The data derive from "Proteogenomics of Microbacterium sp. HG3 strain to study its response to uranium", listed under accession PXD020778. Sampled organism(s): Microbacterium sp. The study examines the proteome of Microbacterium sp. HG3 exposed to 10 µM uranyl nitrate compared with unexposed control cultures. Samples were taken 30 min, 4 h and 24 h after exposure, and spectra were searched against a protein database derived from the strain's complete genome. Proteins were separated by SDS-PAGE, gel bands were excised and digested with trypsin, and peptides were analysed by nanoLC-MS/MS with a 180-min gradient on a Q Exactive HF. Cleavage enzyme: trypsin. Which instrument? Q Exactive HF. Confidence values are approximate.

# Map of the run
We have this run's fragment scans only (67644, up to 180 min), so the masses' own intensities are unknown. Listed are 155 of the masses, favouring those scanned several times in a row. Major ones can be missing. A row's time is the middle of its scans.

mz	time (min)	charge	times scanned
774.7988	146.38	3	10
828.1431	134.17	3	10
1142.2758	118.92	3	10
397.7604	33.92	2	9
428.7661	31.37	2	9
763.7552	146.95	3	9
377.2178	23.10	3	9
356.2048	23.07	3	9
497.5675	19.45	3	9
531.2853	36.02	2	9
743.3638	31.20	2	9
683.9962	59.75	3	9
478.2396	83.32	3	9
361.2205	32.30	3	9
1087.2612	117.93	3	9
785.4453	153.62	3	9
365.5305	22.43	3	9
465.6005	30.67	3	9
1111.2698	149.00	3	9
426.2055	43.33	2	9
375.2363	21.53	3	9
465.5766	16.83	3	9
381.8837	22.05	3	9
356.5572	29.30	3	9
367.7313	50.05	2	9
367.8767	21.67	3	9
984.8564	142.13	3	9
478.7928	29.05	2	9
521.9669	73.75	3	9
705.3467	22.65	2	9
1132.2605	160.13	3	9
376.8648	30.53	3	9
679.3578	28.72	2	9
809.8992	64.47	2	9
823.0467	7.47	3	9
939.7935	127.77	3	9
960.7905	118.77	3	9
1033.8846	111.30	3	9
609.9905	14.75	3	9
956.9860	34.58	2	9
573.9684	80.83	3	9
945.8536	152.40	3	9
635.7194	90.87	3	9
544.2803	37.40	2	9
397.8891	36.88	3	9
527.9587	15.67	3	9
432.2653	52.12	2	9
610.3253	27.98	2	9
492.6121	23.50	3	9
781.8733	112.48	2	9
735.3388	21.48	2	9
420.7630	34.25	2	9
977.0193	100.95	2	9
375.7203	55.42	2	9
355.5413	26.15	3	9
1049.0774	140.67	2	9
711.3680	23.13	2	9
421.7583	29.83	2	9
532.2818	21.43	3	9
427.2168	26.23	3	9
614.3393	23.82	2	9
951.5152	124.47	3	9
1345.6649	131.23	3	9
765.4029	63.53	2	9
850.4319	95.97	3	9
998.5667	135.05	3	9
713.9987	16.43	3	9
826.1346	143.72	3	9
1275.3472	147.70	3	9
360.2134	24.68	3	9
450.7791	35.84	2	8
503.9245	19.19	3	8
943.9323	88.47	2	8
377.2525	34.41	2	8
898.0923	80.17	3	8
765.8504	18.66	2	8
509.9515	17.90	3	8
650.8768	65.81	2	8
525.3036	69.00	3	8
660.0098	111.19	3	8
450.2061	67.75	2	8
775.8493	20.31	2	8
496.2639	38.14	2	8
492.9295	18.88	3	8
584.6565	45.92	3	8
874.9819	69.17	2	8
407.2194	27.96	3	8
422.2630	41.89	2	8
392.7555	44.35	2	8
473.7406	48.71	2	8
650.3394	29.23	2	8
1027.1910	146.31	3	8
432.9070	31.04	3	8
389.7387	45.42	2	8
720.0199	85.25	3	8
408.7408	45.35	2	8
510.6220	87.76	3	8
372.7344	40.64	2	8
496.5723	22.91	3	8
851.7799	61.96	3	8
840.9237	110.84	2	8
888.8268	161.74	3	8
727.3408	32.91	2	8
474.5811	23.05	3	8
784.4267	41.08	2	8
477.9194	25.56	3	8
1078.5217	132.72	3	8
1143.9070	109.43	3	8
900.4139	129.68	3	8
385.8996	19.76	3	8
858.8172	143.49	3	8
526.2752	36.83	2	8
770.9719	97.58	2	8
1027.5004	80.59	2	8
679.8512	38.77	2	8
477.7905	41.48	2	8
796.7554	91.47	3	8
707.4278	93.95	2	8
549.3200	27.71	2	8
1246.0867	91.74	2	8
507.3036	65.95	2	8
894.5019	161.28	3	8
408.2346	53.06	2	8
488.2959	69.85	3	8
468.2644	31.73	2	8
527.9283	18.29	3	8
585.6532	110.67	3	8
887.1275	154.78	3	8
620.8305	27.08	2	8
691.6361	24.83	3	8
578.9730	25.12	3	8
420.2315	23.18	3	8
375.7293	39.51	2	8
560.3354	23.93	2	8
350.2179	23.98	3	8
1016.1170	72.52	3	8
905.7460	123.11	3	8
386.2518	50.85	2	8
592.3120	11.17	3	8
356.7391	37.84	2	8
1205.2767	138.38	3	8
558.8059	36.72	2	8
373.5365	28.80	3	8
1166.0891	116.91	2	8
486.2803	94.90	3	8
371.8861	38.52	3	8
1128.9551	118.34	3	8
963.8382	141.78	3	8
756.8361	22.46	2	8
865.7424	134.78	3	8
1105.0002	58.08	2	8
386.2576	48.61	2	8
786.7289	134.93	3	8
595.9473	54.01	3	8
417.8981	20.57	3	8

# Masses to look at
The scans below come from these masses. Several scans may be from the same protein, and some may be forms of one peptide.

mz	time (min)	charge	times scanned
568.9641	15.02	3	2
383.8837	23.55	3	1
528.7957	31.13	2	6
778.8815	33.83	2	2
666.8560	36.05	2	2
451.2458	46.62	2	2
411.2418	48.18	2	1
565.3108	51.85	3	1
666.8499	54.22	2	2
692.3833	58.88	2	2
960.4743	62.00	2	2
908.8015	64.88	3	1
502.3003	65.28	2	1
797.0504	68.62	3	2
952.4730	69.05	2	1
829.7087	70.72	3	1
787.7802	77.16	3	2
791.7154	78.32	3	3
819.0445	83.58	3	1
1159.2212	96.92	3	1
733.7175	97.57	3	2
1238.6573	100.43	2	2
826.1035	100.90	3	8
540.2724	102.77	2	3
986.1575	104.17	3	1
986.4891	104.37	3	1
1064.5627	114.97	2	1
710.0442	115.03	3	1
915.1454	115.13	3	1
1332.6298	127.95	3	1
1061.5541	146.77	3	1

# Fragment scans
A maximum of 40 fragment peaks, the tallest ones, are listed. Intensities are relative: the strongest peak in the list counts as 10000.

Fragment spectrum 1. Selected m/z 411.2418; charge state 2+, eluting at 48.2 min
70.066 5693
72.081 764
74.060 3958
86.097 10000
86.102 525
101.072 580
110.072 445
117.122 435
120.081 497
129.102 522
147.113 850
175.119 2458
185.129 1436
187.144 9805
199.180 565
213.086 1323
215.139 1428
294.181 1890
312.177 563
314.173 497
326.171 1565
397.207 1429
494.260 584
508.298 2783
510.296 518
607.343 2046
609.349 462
Proposed peptides:
1. TILAEFK | 98%
Identified fragments:
* 74.060 = a(1)
* 86.097 = imm. L/I
* 120.081 = imm. F
* 129.102 = y(1)-18
* 147.113 = y(1)
* 185.129 = int LA
* 187.144 = a(2)
* 215.139 = b(2)
* 294.181 = y(2)
* 314.173 = int LAE
* 494.260 = y(4)
* 510.296 = b(5)-18
* 607.343 = y(5)

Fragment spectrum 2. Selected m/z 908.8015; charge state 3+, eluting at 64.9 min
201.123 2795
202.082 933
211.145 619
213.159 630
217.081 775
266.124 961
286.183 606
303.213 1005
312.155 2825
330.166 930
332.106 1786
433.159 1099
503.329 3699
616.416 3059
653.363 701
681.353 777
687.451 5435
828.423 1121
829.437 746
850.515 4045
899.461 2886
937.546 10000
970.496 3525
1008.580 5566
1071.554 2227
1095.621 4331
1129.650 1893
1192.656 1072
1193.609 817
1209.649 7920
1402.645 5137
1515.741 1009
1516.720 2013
Proposed peptides:
1. ISELTHFAATSEDINSASYALTVKR | 99%
Identified fragments:
* 201.123 = b(2)
* 202.082 = int NS
* 217.081 = int SE
* 286.183 = y(2)-17
* 303.213 = y(2)
* 312.155 = b(3)-18
* 330.166 = b(3)
* 332.106 = int SED
* 433.159 = int TSED
* 503.329 = y(4)
* 616.416 = y(5)
* 653.363 = y(12)-17^2
* 681.353 = b(6)
* 687.451 = y(6)
* 828.423 = b(7)
* 850.515 = y(7)
* 899.461 = b(8)
* 937.546 = y(8)
* 970.496 = b(9)
* 1008.580 = y(9)
* 1071.554 = b(10)
* 1095.621 = y(10)
* 1209.649 = y(11)
* 1402.645 = b(13)
* 1515.741 = b(14)

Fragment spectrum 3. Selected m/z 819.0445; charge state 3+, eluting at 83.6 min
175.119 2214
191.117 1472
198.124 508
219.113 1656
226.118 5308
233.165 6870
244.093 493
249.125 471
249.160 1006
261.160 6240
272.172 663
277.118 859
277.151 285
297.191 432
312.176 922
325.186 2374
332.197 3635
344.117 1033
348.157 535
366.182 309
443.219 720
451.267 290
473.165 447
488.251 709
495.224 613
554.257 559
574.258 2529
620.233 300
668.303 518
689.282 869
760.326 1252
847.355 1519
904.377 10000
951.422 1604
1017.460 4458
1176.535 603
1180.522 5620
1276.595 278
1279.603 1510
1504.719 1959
Proposed peptides:
1. IFAFENGGDPQVYIGSADMMHR | 99%
Identified fragments:
* 175.119 = y(1)
* 191.117 = int FA-28
* 198.124 = int PQ-28
* 219.113 = int FA
* 226.118 = int PQ
* 233.165 = a(2)
* 244.093 = int EN
* 249.125 = int FE-28
* 261.160 = b(2)
* 277.118 = int FE
* 312.176 = y(2)
* 325.186 = int PQV
* 332.197 = b(3)
* 344.117 = int NGGD
* 348.157 = int AFE
* 366.182 = int FAF
* 443.219 = y(3)
* 488.251 = int PQVY
* 495.224 = int FAFE
* 574.258 = y(4)
* 689.282 = y(5)
* 760.326 = y(6)
* 847.355 = y(7)
* 904.377 = y(8)
* 951.422 = b(9)
* 1017.460 = y(9)
* 1176.535 = b(11)
* 1180.522 = y(10)
* 1279.603 = y(11)
* 1504.719 = y(13)

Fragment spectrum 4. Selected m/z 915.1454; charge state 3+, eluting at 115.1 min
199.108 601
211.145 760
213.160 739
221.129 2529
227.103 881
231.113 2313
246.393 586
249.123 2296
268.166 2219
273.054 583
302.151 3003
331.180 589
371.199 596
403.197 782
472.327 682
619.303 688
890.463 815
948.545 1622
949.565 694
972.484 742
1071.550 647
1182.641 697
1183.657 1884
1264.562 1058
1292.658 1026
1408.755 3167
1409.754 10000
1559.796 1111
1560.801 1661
Proposed peptides:
1. M[Oxidation]QGLGVIADAVLPLGPGFTAVTGETGAGK | 60%
2. other | 40%
Identified fragments:
* 619.303 = y(7)
* 890.463 = y(10)
* 972.484 = b(10)
* 1071.550 = b(11)
* 1292.658 = y(14)
* 1559.796 = y(17)
* 1560.801 = y(17) isotope

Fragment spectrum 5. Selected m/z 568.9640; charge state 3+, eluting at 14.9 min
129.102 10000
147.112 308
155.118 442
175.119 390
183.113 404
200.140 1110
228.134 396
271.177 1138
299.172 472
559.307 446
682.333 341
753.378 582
Proposed peptides:
1. AKAAGVSEAVFDRGGNR | 90%
Identified fragments:
* 175.119 = y(1)
* 183.113 = b(2)-17
* 200.140 = b(2)
* 228.134 = int AGV
* 271.177 = b(3)
* 299.172 = int AAGV
* 559.307 = y(5)
* 753.378 = y(15)^2

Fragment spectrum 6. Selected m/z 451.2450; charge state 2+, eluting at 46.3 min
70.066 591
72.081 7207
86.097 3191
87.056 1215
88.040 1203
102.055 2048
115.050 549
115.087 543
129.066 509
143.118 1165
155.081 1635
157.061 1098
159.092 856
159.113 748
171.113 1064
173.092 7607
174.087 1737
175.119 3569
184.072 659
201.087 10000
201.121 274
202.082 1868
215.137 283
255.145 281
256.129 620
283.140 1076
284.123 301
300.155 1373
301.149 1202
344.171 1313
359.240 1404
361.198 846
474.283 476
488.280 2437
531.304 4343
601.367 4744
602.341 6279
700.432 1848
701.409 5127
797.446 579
Proposed peptides:
1. AEVAGLWR | 90%
Identified fragments:
* 72.081 = imm. V
* 86.097 = imm. L/I
* 102.055 = imm. E
* 129.066 = int AG
* 143.118 = int VA-28
* 159.092 = imm. W
* 171.113 = int VA
* 173.092 = a(2)
* 175.119 = y(1)
* 201.087 = b(2)
* 300.155 = b(3)
* 344.171 = y(2)-17
* 361.198 = y(2)
* 474.283 = y(3)
* 531.304 = y(4)
* 602.341 = y(5)
* 701.409 = y(6)
Probably mixed in: NSVLEALR, 2+, precursor 451.26. Ions: b(2) 202.082, b(3) 301.149, y(3) 359.240, y(4) 488.280, y(5) 601.367, y(6) 700.432

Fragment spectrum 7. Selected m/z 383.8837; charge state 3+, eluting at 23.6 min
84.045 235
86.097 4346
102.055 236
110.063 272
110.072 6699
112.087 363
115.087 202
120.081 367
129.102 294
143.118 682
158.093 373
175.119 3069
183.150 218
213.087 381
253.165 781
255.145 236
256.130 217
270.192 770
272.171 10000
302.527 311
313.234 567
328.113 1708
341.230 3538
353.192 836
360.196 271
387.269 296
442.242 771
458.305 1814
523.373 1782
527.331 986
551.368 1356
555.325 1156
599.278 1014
Proposed peptides:
1. LRAPLPDDPR | 99%
Identified fragments:
* 86.097 = imm. L/I
* 112.087 = imm. R-17
* 158.093 = y(1)-17
* 175.119 = y(1)
* 213.087 = int PD
* 253.165 = b(2)-17
* 255.145 = y(2)-17
* 270.192 = b(2)
* 272.171 = y(2)
* 313.234 = a(3)
* 328.113 = int PDD
* 341.230 = b(3)
* 523.373 = a(5)
* 551.368 = b(5)
* 599.278 = y(5)
Probably mixed in: RLDGIHALVR, 3+, precursor 383.90. Ions: y(3) 387.269, b(4) 442.242, y(4) 458.305, b(5) 555.325

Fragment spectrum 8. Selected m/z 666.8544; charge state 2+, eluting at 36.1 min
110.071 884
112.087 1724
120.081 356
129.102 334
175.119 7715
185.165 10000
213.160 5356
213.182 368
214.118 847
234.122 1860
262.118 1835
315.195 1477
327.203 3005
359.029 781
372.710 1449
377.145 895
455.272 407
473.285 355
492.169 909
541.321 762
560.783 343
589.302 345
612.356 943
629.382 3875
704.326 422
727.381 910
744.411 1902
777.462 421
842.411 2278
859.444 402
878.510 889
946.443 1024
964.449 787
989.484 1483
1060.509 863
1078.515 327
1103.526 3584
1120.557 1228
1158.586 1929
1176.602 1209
Proposed peptides:
1. LVNFDDANLRR | 99%
Identified fragments:
* 112.087 = imm. R-17
* 120.081 = imm. F
* 175.119 = y(1)
* 185.165 = a(2)
* 213.160 = b(2)
* 214.118 = int VN
* 234.122 = int NF-28
* 262.118 = int NF
* 315.195 = y(5)^2
* 327.203 = b(3)
* 372.710 = y(6)^2
* 377.145 = int NFD
* 455.272 = int ANLR
* 492.169 = int NFDD
* 541.321 = y(4)-17
* 560.783 = y(9)^2
* 589.302 = b(5)
* 612.356 = y(5)-17
* 629.382 = y(5)
* 704.326 = b(6)
* 727.381 = y(6)-17
* 744.411 = y(6)
* 842.411 = y(7)-17
* 859.444 = y(7)
* 989.484 = y(8)-17
* 1103.526 = y(9)-17
* 1120.557 = y(9)
* 1158.586 = b(10)

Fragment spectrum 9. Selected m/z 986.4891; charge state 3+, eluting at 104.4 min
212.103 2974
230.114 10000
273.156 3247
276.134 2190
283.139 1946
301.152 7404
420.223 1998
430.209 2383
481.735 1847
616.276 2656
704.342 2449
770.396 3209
Proposed peptides:
1. TAGAFANAQTAESAGAAIAAAALADEYRFR at M+1 | 45%
2. TAGAFAN[Deamidated]AQTAESAGAAIAAAALADEYRFR | 10%
3. other | 45%
The extra dalton could be deamidation or an isotope peak.
Identified fragments, assuming the first:
* 212.103 = b(3)-18
* 230.114 = b(3)
* 273.156 = a(4)
* 276.134 = int GAF
* 283.139 = b(4)-18
* 301.152 = b(4)
* 430.209 = b(5)-18
* 616.276 = b(7)-17
* 704.342 = b(8)
* 770.396 = y(5)

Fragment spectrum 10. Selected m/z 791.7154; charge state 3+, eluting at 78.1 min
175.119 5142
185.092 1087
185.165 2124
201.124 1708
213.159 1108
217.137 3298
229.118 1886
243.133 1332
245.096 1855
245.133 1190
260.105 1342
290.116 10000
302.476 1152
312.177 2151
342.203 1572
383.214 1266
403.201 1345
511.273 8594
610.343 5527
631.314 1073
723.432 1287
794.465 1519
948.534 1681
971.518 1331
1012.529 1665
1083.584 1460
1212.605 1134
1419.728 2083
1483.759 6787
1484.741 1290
Proposed peptides:
1. SAMLEVVC[Carbamidomethyl]PSSEAAM[Oxidation]ALVGAAHR | 99%
Identified fragments:
* 175.119 = y(1)
* 185.092 = int PS
* 185.165 = int LV-28
* 201.124 = int EV-28
* 213.159 = int LV
* 217.137 = int ML-28
* 229.118 = int EV
* 243.133 = int LE
* 245.133 = int ML
* 260.105 = int VC[Carbamidomethyl]
* 290.116 = b(3)
* 312.177 = y(2)
* 342.203 = int LEV
* 383.214 = y(3)
* 403.201 = b(4)
* 511.273 = y(5)
* 610.343 = y(6)
* 631.314 = b(6)
* 723.432 = y(7)
* 794.465 = y(8)
* 948.534 = y(10)-64
* 1012.529 = y(10)
* 1083.584 = y(11)
* 1212.605 = y(12)
* 1419.728 = y(15)-64
* 1483.759 = y(15)

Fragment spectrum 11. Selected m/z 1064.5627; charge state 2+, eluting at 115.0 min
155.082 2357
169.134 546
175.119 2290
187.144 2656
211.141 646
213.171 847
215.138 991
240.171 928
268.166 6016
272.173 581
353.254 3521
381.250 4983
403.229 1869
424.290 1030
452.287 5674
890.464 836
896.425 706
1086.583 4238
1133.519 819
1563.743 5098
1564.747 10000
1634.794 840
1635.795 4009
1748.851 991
Proposed peptides:
1. IPGLLAPYGLAMENLGDIDR | 90%
Identified fragments:
* 175.119 = y(1)
* 211.141 = b(2)
* 240.171 = a(3)
* 268.166 = b(3)
* 353.254 = a(4)
* 381.250 = b(4)
* 403.229 = y(3)
* 452.287 = int PGLLA
* 1133.519 = y(10)
* 1563.743 = y(14)
* 1634.794 = y(15)

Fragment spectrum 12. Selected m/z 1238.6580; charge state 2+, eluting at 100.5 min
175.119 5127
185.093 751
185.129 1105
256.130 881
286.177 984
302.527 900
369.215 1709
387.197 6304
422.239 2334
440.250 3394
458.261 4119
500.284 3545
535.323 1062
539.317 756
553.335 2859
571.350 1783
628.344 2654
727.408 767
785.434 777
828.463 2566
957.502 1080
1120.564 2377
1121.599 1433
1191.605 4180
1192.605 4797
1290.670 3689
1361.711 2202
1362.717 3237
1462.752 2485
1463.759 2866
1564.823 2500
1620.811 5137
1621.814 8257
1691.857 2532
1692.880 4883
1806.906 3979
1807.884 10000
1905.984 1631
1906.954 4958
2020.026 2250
Proposed peptides:
1. ALTTALVDAGTTAVAYETVQLPDR | 90%
Identified fragments:
* 175.119 = y(1)
* 185.129 = b(2)
* 286.177 = b(3)
* 369.215 = b(4)-18
* 387.197 = y(3)
* 440.250 = b(5)-18
* 458.261 = b(5)
* 500.284 = y(4)
* 553.335 = b(6)-18
* 571.350 = b(6)
* 628.344 = y(5)
* 727.408 = y(6)
* 785.434 = b(8)
* 828.463 = y(7)
* 957.502 = y(8)
* 1120.564 = y(9)
* 1191.605 = y(10)
* 1192.605 = y(10) isotope
* 1290.670 = y(11)
* 1361.711 = y(12)
* 1362.717 = y(12) isotope
* 1462.752 = y(13)
* 1463.759 = y(13) isotope
* 1620.811 = y(15)
* 1621.814 = y(15) isotope
* 1691.857 = y(16)
* 1806.906 = y(17)
* 1905.984 = y(18)

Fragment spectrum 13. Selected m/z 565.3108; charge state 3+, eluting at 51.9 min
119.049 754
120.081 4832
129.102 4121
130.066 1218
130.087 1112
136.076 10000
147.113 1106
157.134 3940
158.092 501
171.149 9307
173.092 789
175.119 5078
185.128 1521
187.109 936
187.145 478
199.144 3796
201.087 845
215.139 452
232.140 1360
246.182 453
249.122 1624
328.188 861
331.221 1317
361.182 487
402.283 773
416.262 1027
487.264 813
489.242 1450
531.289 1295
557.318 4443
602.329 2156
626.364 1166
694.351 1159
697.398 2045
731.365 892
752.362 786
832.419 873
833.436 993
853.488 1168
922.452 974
Proposed peptides:
1. VVEALTAAGLPDPERR | 90%
Identified fragments:
* 158.092 = y(1)-17
* 171.149 = a(2)
* 175.119 = y(1)
* 199.144 = b(2)
* 328.188 = b(3)
* 331.221 = y(2)
* 557.318 = y(4)
* 752.362 = y(6)-17
Probably mixed in: DRVALAAYTEIQEGR, 3+, precursor 564.63. Ions: y(2) 232.140, y(3) 361.182, y(4) 489.242, y(5) 602.329, b(6) 626.364, b(7) 697.398, y(7) 832.419

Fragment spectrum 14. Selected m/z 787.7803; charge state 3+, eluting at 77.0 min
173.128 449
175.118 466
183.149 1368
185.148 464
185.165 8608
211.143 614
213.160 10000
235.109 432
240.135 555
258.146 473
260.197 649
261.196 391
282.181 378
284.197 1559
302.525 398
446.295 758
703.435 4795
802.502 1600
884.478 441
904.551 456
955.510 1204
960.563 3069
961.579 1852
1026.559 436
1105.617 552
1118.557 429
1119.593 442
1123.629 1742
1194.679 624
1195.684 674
Proposed peptides:
1. VLAPLTEKESVAYGTVGSLSVLK | 65%
2. VLAPLTDKETVAYGTVGSLSVLK | 25%
Another sequence also explains some of the peaks.
Identified fragments, assuming the first:
* 183.149 = int PL-28
* 185.165 = a(2)
* 211.143 = int PL
* 213.160 = b(2)
* 235.109 = int AY
* 240.135 = int EK-18
* 258.146 = int EK
* 260.197 = y(2)
* 282.181 = int LAP
* 284.197 = b(3)
* 446.295 = y(4)
* 703.435 = y(7)
* 802.502 = y(8)
* 960.563 = y(10)
* 1105.617 = y(11)-18
* 1123.629 = y(11)
* 1194.679 = y(12)
* 1195.684 = y(12) isotope

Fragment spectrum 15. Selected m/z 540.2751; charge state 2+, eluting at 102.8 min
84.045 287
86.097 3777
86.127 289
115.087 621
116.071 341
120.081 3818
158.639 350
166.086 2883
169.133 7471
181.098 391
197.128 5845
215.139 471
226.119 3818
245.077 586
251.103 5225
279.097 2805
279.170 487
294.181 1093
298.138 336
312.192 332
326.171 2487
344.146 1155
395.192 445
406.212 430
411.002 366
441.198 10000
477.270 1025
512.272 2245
Proposed peptides:
1. DYVPQPTLF | 99%
Identified fragments:
* 84.045 = imm. Q-17
* 86.097 = imm. L/I
* 120.081 = imm. F
* 166.086 = y(1)
* 251.103 = a(2)
* 279.097 = b(2)
* 279.170 = y(2)
* 294.181 = int PTL-18
* 312.192 = int PTL
* 477.270 = y(4)

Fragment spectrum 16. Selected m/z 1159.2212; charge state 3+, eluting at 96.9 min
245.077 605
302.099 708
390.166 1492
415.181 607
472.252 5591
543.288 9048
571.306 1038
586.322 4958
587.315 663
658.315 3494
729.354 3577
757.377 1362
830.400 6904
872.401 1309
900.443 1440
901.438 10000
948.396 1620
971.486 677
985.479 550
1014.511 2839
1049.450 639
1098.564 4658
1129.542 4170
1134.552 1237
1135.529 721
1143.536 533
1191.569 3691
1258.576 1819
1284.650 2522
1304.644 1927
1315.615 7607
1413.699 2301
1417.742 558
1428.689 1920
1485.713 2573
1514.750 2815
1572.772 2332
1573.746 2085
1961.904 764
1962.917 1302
Proposed peptides:
1. VKDIDGEDLLWETPEYSGLGEDIATADAPAER | 99%
Identified fragments:
* 245.077 = int ED
* 302.099 = int DGE
* 390.166 = int PEY
* 415.181 = int IDGE
* 472.252 = y(4)
* 543.288 = y(5)
* 571.306 = b(5)
* 658.315 = y(6)
* 729.354 = y(7)
* 757.377 = b(7)
* 830.400 = y(8)
* 872.401 = b(8)
* 901.438 = y(9)
* 985.479 = b(9)
* 1014.511 = y(10)
* 1098.564 = b(10)
* 1129.542 = y(11)
* 1258.576 = y(12)
* 1284.650 = b(11)
* 1315.615 = y(13)
* 1413.699 = b(12)
* 1428.689 = y(14)
* 1485.713 = y(15)
* 1514.750 = b(13)
* 1572.772 = y(16)
* 1961.904 = y(19)
* 1962.917 = y(19) isotope

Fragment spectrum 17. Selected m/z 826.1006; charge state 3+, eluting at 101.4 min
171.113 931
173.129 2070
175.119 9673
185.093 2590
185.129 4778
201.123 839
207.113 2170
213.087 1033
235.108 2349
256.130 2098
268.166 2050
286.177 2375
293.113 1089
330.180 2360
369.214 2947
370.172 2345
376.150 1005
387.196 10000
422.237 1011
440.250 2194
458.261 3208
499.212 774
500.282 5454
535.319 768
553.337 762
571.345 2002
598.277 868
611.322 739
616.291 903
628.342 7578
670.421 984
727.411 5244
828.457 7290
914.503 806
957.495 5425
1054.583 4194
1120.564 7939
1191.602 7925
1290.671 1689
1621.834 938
Same neutral mass as scan 12, at another charge. The peaks in common include scan 12's y(4), y(5), y(6), y(7), y(8), y(9), y(10) and y(11).
Proposed peptides:
1. ALTTALVDAGTTAVAYETVQLPDR | 99%
Identified fragments:
* 171.113 = int AV
* 173.129 = int TV-28
* 175.119 = y(1)
* 185.093 = int PD-28
* 185.129 = b(2)
* 201.123 = int TV
* 207.113 = int AY-28
* 213.087 = int PD
* 235.108 = int AY
* 268.166 = b(3)-18
* 286.177 = b(3)
* 293.113 = int YE
* 369.214 = b(4)-18
* 370.172 = y(3)-17
* 387.196 = y(3)
* 440.250 = b(5)-18
* 458.261 = b(5)
* 500.282 = y(4)
* 553.337 = b(6)-18
* 571.345 = b(6)
* 611.322 = y(5)-17
* 628.342 = y(5)
* 670.421 = b(7)
* 727.411 = y(6)
* 828.457 = y(7)
* 957.495 = y(8)
* 1120.564 = y(9)
* 1191.602 = y(10)
* 1290.671 = y(11)

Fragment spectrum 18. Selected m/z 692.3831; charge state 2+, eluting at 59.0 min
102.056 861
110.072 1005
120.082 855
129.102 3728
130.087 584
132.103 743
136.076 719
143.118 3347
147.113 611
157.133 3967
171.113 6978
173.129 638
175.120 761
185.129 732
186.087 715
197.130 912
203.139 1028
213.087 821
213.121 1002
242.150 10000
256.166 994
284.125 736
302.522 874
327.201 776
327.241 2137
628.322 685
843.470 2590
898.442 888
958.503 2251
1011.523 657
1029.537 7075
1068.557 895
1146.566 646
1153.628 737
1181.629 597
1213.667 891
Proposed peptides:
1. VAAIADGAREGGLAL | 99%
Identified fragments:
* 102.056 = imm. E
* 132.103 = y(1)
* 143.118 = a(2)
* 171.113 = b(2)
* 185.129 = y(2)-18
* 203.139 = y(2)
* 242.150 = b(3)
* 256.166 = int AAI
* 327.201 = int AAIA
* 843.470 = y(9)
* 958.503 = y(10)
* 1011.523 = b(11)
* 1029.537 = y(11)
* 1068.557 = b(12)
* 1153.628 = a(13)
* 1181.629 = b(13)
* 1213.667 = y(13)

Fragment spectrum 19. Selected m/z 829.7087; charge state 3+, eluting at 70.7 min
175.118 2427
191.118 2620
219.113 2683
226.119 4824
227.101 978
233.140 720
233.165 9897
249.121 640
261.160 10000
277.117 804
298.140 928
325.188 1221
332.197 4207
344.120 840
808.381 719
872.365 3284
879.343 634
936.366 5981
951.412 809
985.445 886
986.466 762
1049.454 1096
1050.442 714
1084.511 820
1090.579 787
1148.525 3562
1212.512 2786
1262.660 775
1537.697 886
Relative to scan 3, the neutral mass is about 31.99 Da heavier. Recurring here: scan 3's b(2), b(3), b(9) and y(1). Moved by the same mass: scan 3's y(7) to 879.343, y(8) to 936.366, y(9) to 1049.454, y(10) to 1212.512.
Proposed peptides:
1. IFAFENGGDPQVYIGSADM[Oxidation]M[Oxidation]HR | 90%
Identified fragments:
* 175.118 = y(1)
* 191.118 = int FA-28
* 219.113 = int FA
* 226.119 = int PQ
* 233.165 = a(2)
* 249.121 = int FE-28
* 261.160 = b(2)
* 277.117 = int FE
* 325.188 = int PQV
* 332.197 = b(3)
* 344.120 = int NGGD
* 872.365 = y(8)-64
* 879.343 = y(7)
* 936.366 = y(8)
* 951.412 = b(9)
* 985.445 = y(9)-64
* 1049.454 = y(9)
* 1212.512 = y(10)

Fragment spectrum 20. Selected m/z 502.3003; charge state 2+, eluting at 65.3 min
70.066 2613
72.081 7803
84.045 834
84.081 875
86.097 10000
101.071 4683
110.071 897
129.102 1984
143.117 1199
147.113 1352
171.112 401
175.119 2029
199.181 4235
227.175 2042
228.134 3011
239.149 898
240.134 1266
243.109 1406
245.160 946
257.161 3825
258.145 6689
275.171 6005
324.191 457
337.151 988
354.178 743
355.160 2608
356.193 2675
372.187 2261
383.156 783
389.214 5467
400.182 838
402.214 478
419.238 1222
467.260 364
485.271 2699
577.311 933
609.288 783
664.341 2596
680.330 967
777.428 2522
Proposed peptides:
1. LLLSGTPFR | 99%
Identified fragments:
* 70.066 = imm. P
* 86.097 = imm. L/I
* 175.119 = y(1)
* 199.181 = a(2)
* 227.175 = b(2)
* 240.134 = int LSG-18
* 258.145 = int LSG
* 389.214 = y(7)^2
* 402.214 = y(3)-17
* 419.238 = y(3)
* 577.311 = y(5)
* 664.341 = y(6)
* 777.428 = y(7)

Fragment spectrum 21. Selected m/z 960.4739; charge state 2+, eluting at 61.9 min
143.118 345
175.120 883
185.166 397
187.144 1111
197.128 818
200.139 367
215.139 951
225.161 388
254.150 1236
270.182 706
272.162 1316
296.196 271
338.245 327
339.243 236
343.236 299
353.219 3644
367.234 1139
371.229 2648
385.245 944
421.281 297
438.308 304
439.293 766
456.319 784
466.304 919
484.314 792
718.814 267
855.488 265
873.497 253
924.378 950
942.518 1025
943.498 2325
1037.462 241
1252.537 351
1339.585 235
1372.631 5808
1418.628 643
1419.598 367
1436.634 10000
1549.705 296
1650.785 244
Proposed peptides:
1. VGITLPSGSALSEEQM[Oxidation]ER | 90%
Identified fragments:
* 175.120 = y(1)
* 187.144 = int IT-28
* 197.128 = int IT-18
* 215.139 = int IT
* 254.150 = int GIT-18
* 270.182 = b(3)
* 272.162 = int GIT
* 343.236 = a(4)
* 353.219 = b(4)-18
* 371.229 = b(4)
* 385.245 = int GITL
* 456.319 = a(5)
* 466.304 = b(5)-18
* 484.314 = b(5)
* 718.814 = y(13)^2
* 924.378 = y(7)
* 1037.462 = y(8)
* 1252.537 = y(11)
* 1339.585 = y(12)
* 1372.631 = y(13)-64
* 1418.628 = y(13)-18
* 1419.598 = y(13)-17
* 1436.634 = y(13)
* 1549.705 = y(14)
* 1650.785 = y(15)

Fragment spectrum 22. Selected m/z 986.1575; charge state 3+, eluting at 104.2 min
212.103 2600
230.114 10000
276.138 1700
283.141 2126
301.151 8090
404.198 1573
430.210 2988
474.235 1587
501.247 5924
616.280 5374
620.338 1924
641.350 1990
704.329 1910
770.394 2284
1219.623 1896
Proposed peptides:
1. TAGAFANAQTAESAGAAIAAAALADEYRFR | 60%
2. other | 40%
Identified fragments:
* 212.103 = b(3)-18
* 230.114 = b(3)
* 283.141 = b(4)-18
* 301.151 = b(4)
* 430.210 = b(5)-18
* 501.247 = b(6)-18
* 616.280 = b(7)-17
* 641.350 = y(4)
* 704.329 = b(8)
* 770.394 = y(5)
* 1219.623 = y(24)^2

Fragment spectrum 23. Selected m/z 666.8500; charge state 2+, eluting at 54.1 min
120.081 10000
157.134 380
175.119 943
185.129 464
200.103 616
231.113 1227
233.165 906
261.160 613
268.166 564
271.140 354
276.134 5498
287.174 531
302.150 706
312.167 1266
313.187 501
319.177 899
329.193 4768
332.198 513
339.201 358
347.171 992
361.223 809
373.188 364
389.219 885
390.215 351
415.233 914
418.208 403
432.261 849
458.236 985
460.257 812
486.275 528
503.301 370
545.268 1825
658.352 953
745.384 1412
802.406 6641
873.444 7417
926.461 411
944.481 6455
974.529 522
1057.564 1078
Proposed peptides:
1. GAFLAAGSLSEPGR | 99%
Identified fragments:
* 120.081 = imm. F
* 157.134 = int LA-28
* 175.119 = y(1)
* 185.129 = int LA
* 200.103 = int AAG
* 233.165 = int FL-28
* 261.160 = int FL
* 276.134 = b(3)
* 312.167 = y(3)-17
* 313.187 = int LAAG
* 329.193 = y(3)
* 332.198 = int AFL
* 361.223 = a(4)
* 389.219 = b(4)
* 432.261 = a(5)
* 458.236 = y(4)
* 460.257 = b(5)
* 545.268 = y(5)
* 658.352 = y(6)
* 745.384 = y(7)
* 802.406 = y(8)
* 873.444 = y(9)
* 926.461 = y(10)-18
* 944.481 = y(10)
* 1057.564 = y(11)

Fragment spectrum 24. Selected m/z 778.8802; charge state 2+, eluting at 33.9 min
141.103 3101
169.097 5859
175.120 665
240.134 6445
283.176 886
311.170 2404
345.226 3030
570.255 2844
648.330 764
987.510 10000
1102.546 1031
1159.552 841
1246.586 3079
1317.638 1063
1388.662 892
Proposed peptides:
1. PAAASGDPEITSDGIR | 99%
Identified fragments:
* 141.103 = a(2)
* 169.097 = b(2)
* 175.120 = y(1)
* 240.134 = b(3)
* 283.176 = a(4)
* 311.170 = b(4)
* 345.226 = y(3)
* 570.255 = b(7)
* 648.330 = y(6)
* 987.510 = y(9)
* 1102.546 = y(10)
* 1159.552 = y(11)
* 1246.586 = y(12)
* 1317.638 = y(13)
* 1388.662 = y(14)

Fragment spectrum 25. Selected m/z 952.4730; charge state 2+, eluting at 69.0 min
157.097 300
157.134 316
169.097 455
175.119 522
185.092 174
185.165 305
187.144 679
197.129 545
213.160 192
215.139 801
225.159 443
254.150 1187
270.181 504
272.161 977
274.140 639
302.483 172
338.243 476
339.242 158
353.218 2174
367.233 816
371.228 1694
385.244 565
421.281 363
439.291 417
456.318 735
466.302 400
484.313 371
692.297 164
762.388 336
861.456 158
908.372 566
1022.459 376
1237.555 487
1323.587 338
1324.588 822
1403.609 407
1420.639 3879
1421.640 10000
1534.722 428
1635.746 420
Against scan 21, the neutral mass is about 16.00 Da lighter. Shared peaks include scan 21's b(3), b(4), b(5) and y(1). Shifted by that mass: scan 21's y(7) to 908.372, y(12) to 1323.587, y(13) to 1420.639.
Proposed peptides:
1. VGITLPSGSALSEEQMER | 90%
Identified fragments:
* 157.097 = b(2)
* 175.119 = y(1)
* 254.150 = int GIT-18
* 270.181 = b(3)
* 272.161 = int GIT
* 353.218 = b(4)-18
* 371.228 = b(4)
* 385.244 = int GITL
* 456.318 = a(5)
* 466.302 = b(5)-18
* 484.313 = b(5)
* 692.297 = y(5)
* 908.372 = y(7)
* 1323.587 = y(12)
* 1403.609 = y(13)-17
* 1420.639 = y(13)

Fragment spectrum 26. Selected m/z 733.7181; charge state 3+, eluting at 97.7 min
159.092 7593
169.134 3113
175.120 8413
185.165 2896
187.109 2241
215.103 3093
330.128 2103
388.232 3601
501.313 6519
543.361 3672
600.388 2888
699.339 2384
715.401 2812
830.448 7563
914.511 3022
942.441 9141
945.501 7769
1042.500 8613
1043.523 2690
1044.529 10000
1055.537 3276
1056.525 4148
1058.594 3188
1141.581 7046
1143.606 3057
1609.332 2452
Proposed peptides:
1. ERLDGQWGIVDVDDVIAAAR at M+1 | 99%
Identified fragments:
* 159.092 = imm. W
* 175.120 = y(1)
* 187.109 = int VD-28
* 215.103 = int VD
* 330.128 = int DVD
* 388.232 = y(4)
* 501.313 = y(5)
* 600.388 = y(6)
* 699.339 = b(6)
* 715.401 = y(7)
* 830.448 = y(8)
* 942.441 = b(8)
* 1044.529 = y(10)
* 1055.537 = b(9)
* 1143.606 = y(11)

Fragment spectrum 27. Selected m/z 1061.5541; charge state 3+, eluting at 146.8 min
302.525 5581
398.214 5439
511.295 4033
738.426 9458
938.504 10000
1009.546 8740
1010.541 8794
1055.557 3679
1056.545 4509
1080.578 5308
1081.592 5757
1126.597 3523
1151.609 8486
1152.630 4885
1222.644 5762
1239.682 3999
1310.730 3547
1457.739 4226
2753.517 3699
Proposed peptides: unknown
Part of the spectrum fits: TLTGFEHVAVALADGLESFAAAAAEGAVLGGHK, 3+, precursor 1060.89. Ions: y(4) 398.214, y(5) 511.295, y(8) 738.426, y(10) 938.504, y(11) 1009.546, b(10) 1055.557, y(12) 1080.578, y(13) 1151.609

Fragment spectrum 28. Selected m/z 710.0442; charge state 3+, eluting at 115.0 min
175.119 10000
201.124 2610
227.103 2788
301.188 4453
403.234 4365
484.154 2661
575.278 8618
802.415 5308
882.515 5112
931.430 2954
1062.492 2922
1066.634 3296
Proposed peptides:
1. IPGLLAPYGLAMENLGDIDR | 90%
Identified fragments:
* 175.119 = y(1)
* 403.234 = y(3)
* 575.278 = y(5)
* 802.415 = y(7)
* 882.515 = b(9)
* 931.430 = y(8)
* 1062.492 = y(9)
* 1066.634 = b(11)

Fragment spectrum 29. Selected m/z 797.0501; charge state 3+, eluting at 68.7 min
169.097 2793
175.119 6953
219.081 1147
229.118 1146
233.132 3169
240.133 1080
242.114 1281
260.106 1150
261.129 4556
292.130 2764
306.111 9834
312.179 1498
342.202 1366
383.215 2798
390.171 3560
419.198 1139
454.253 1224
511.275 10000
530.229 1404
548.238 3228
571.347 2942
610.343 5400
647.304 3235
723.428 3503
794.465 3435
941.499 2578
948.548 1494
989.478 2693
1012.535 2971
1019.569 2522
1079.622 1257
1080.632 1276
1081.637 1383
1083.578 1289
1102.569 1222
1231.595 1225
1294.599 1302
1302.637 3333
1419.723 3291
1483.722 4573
Against scan 10, the neutral mass is about 16.00 Da heavier. Recurring here: that scan's y(2), y(3), y(5), y(6), y(7), y(8), y(10) and y(11). Shifted by that mass: that scan's b(3) to 306.111, b(4) to 419.198, b(6) to 647.304.
Proposed peptides:
1. SAM[Oxidation]LEVVC[Carbamidomethyl]PSSEAAM[Oxidation]ALVGAAHR | 99%
Identified fragments:
* 175.119 = y(1)
* 219.081 = int AM[Oxidation]
* 229.118 = int EV
* 233.132 = int M[Oxidation]L-28
* 242.114 = b(3)-64
* 260.106 = int VC[Carbamidomethyl]
* 261.129 = int M[Oxidation]L
* 306.111 = b(3)
* 312.179 = y(2)
* 342.202 = int LEV
* 383.215 = y(3)
* 390.171 = int M[Oxidation]LE
* 419.198 = b(4)
* 454.253 = y(4)
* 511.275 = y(5)
* 530.229 = b(5)-18
* 548.238 = b(5)
* 610.343 = y(6)
* 647.304 = b(6)
* 723.428 = y(7)
* 794.465 = y(8)
* 941.499 = y(9)
* 1012.535 = y(10)
* 1019.569 = y(11)-64
* 1083.578 = y(11)
* 1483.722 = y(15)

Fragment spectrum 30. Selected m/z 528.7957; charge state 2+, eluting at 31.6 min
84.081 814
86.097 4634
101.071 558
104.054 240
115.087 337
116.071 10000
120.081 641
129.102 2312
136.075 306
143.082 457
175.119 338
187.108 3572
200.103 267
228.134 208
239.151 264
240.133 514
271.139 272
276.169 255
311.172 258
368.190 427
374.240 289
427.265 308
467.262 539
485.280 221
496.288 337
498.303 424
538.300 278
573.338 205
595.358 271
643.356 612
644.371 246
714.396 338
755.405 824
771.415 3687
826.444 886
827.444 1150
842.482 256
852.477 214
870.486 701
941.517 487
Proposed peptides:
1. AGFKPAAAGVAP | 99%
Identified fragments:
* 84.081 = imm. K-17
* 101.071 = a(2)
* 115.087 = int AA-28
* 116.071 = y(1)
* 120.081 = imm. F
* 143.082 = int AA
* 187.108 = y(2)
* 200.103 = int AAG
* 228.134 = int AGV
* 240.133 = int PAA
* 271.139 = int AAAG
* 276.169 = int FK
* 311.172 = int PAAA
* 467.262 = int PAAAGV
* 643.356 = b(7)
* 714.396 = b(8)
* 771.415 = b(9)
* 852.477 = b(10)-18
* 870.486 = b(10)
* 941.517 = b(11)

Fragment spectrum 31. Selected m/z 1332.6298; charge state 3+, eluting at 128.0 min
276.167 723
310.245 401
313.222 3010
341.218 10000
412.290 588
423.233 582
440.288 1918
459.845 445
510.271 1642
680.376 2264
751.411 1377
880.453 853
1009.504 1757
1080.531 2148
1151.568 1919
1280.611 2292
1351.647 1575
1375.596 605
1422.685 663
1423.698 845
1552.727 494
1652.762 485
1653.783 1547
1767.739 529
Proposed peptides:
1. AVAVVPVGFM[Oxidation]SDHM[Oxidation]EVLWDLDTEAAEAAEEAGLSFTR | 90%
Identified fragments:
* 276.167 = y(2)
* 313.222 = a(4)
* 341.218 = b(4)
* 412.290 = a(5)
* 423.233 = y(3)
* 440.288 = b(5)
* 510.271 = y(4)
* 680.376 = y(6)
* 751.411 = y(7)
* 880.453 = y(8)
* 1009.504 = y(9)
* 1080.531 = y(10)
* 1151.568 = y(11)
* 1280.611 = y(12)
* 1351.647 = y(13)
* 1422.685 = y(14)
* 1423.698 = y(14) isotope
* 1652.762 = y(16)

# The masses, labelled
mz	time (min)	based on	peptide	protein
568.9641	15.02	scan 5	AKAAGVSEAVFDRGGNR	rplR
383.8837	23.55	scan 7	LRAPLPDDPR	-
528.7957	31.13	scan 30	AGFKPAAAGVAP	cpfC
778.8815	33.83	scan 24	PAAASGDPEITSDGIR	-
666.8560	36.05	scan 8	LVNFDDANLRR	whiA
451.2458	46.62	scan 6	AEVAGLWR	whiA
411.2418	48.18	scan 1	TILAEFK	-
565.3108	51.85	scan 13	VVEALTAAGLPDPERR	-
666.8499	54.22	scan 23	GAFLAAGSLSEPGR	whiA
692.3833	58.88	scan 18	VAAIADGAREGGLAL	rplR
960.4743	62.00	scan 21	VGITLPSGSALSEEQM[Oxidation]ER	-
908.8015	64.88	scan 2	ISELTHFAATSEDINSASYALTVKR	-
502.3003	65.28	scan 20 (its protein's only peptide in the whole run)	LLLSGTPFR	Helicase ATP-binding domain-containing protein (A0A4Y3QK32) (rests on one peptide)
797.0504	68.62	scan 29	SAM[Oxidation]LEVVC[Carbamidomethyl]PSSEAAM[Oxidation]ALVGAAHR	whiA
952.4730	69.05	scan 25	VGITLPSGSALSEEQMER	-
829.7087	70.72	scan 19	IFAFENGGDPQVYIGSADM[Oxidation]M[Oxidation]HR	-
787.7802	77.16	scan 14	VLAPLTEKESVAYGTVGSLSVLK (uncertain)	-
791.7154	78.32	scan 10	SAMLEVVC[Carbamidomethyl]PSSEAAM[Oxidation]ALVGAAHR	whiA
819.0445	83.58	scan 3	IFAFENGGDPQVYIGSADMMHR	-
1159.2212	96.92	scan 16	VKDIDGEDLLWETPEYSGLGEDIATADAPAER	-
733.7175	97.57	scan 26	ERLDGQWGIVDVDDVIAAAR at M+1	-
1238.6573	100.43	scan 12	ALTTALVDAGTTAVAYETVQLPDR	-
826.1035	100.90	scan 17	ALTTALVDAGTTAVAYETVQLPDR	-
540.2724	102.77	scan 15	DYVPQPTLF	-
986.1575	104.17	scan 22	TAGAFANAQTAESAGAAIAAAALADEYRFR (uncertain)	-
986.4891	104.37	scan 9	TAGAFANAQTAESAGAAIAAAALADEYRFR at M+1 (only a guess)	-
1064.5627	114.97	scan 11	IPGLLAPYGLAMENLGDIDR	D-arabinono-1,4-lactone oxidase (A0AAJ5SI63)
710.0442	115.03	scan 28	IPGLLAPYGLAMENLGDIDR	D-arabinono-1,4-lactone oxidase (A0AAJ5SI63)
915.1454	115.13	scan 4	M[Oxidation]QGLGVIADAVLPLGPGFTAVTGETGAGK (uncertain)	-
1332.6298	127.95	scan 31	AVAVVPVGFM[Oxidation]SDHM[Oxidation]EVLWDLDTEAAEAAEEAGLSFTR	cpfC
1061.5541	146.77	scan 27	no label	-

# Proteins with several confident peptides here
- Scans 5 and 18: 2 peptides of 50S ribosomal protein L18 (rplR, A0ACD4B450, Microbacterium maritypicum). These scans cover residues 84-100 and 105-119 of its 119 residues.
- Scans 6, 8, 10, 23 and 29: 4 peptides of Probable cell division protein WhiA (whiA, A0AAJ5VDP6, Microbacterium maritypicum). These scans cover residues 124-168 and 224-234 of its 325 residues.
- Scans 30 and 31: 2 peptides of Coproporphyrin III ferrochelatase (cpfC, A0AAJ6AQV1, Microbacterium maritypicum). These scans cover residues 294-330 and 383-394 of its 394 residues.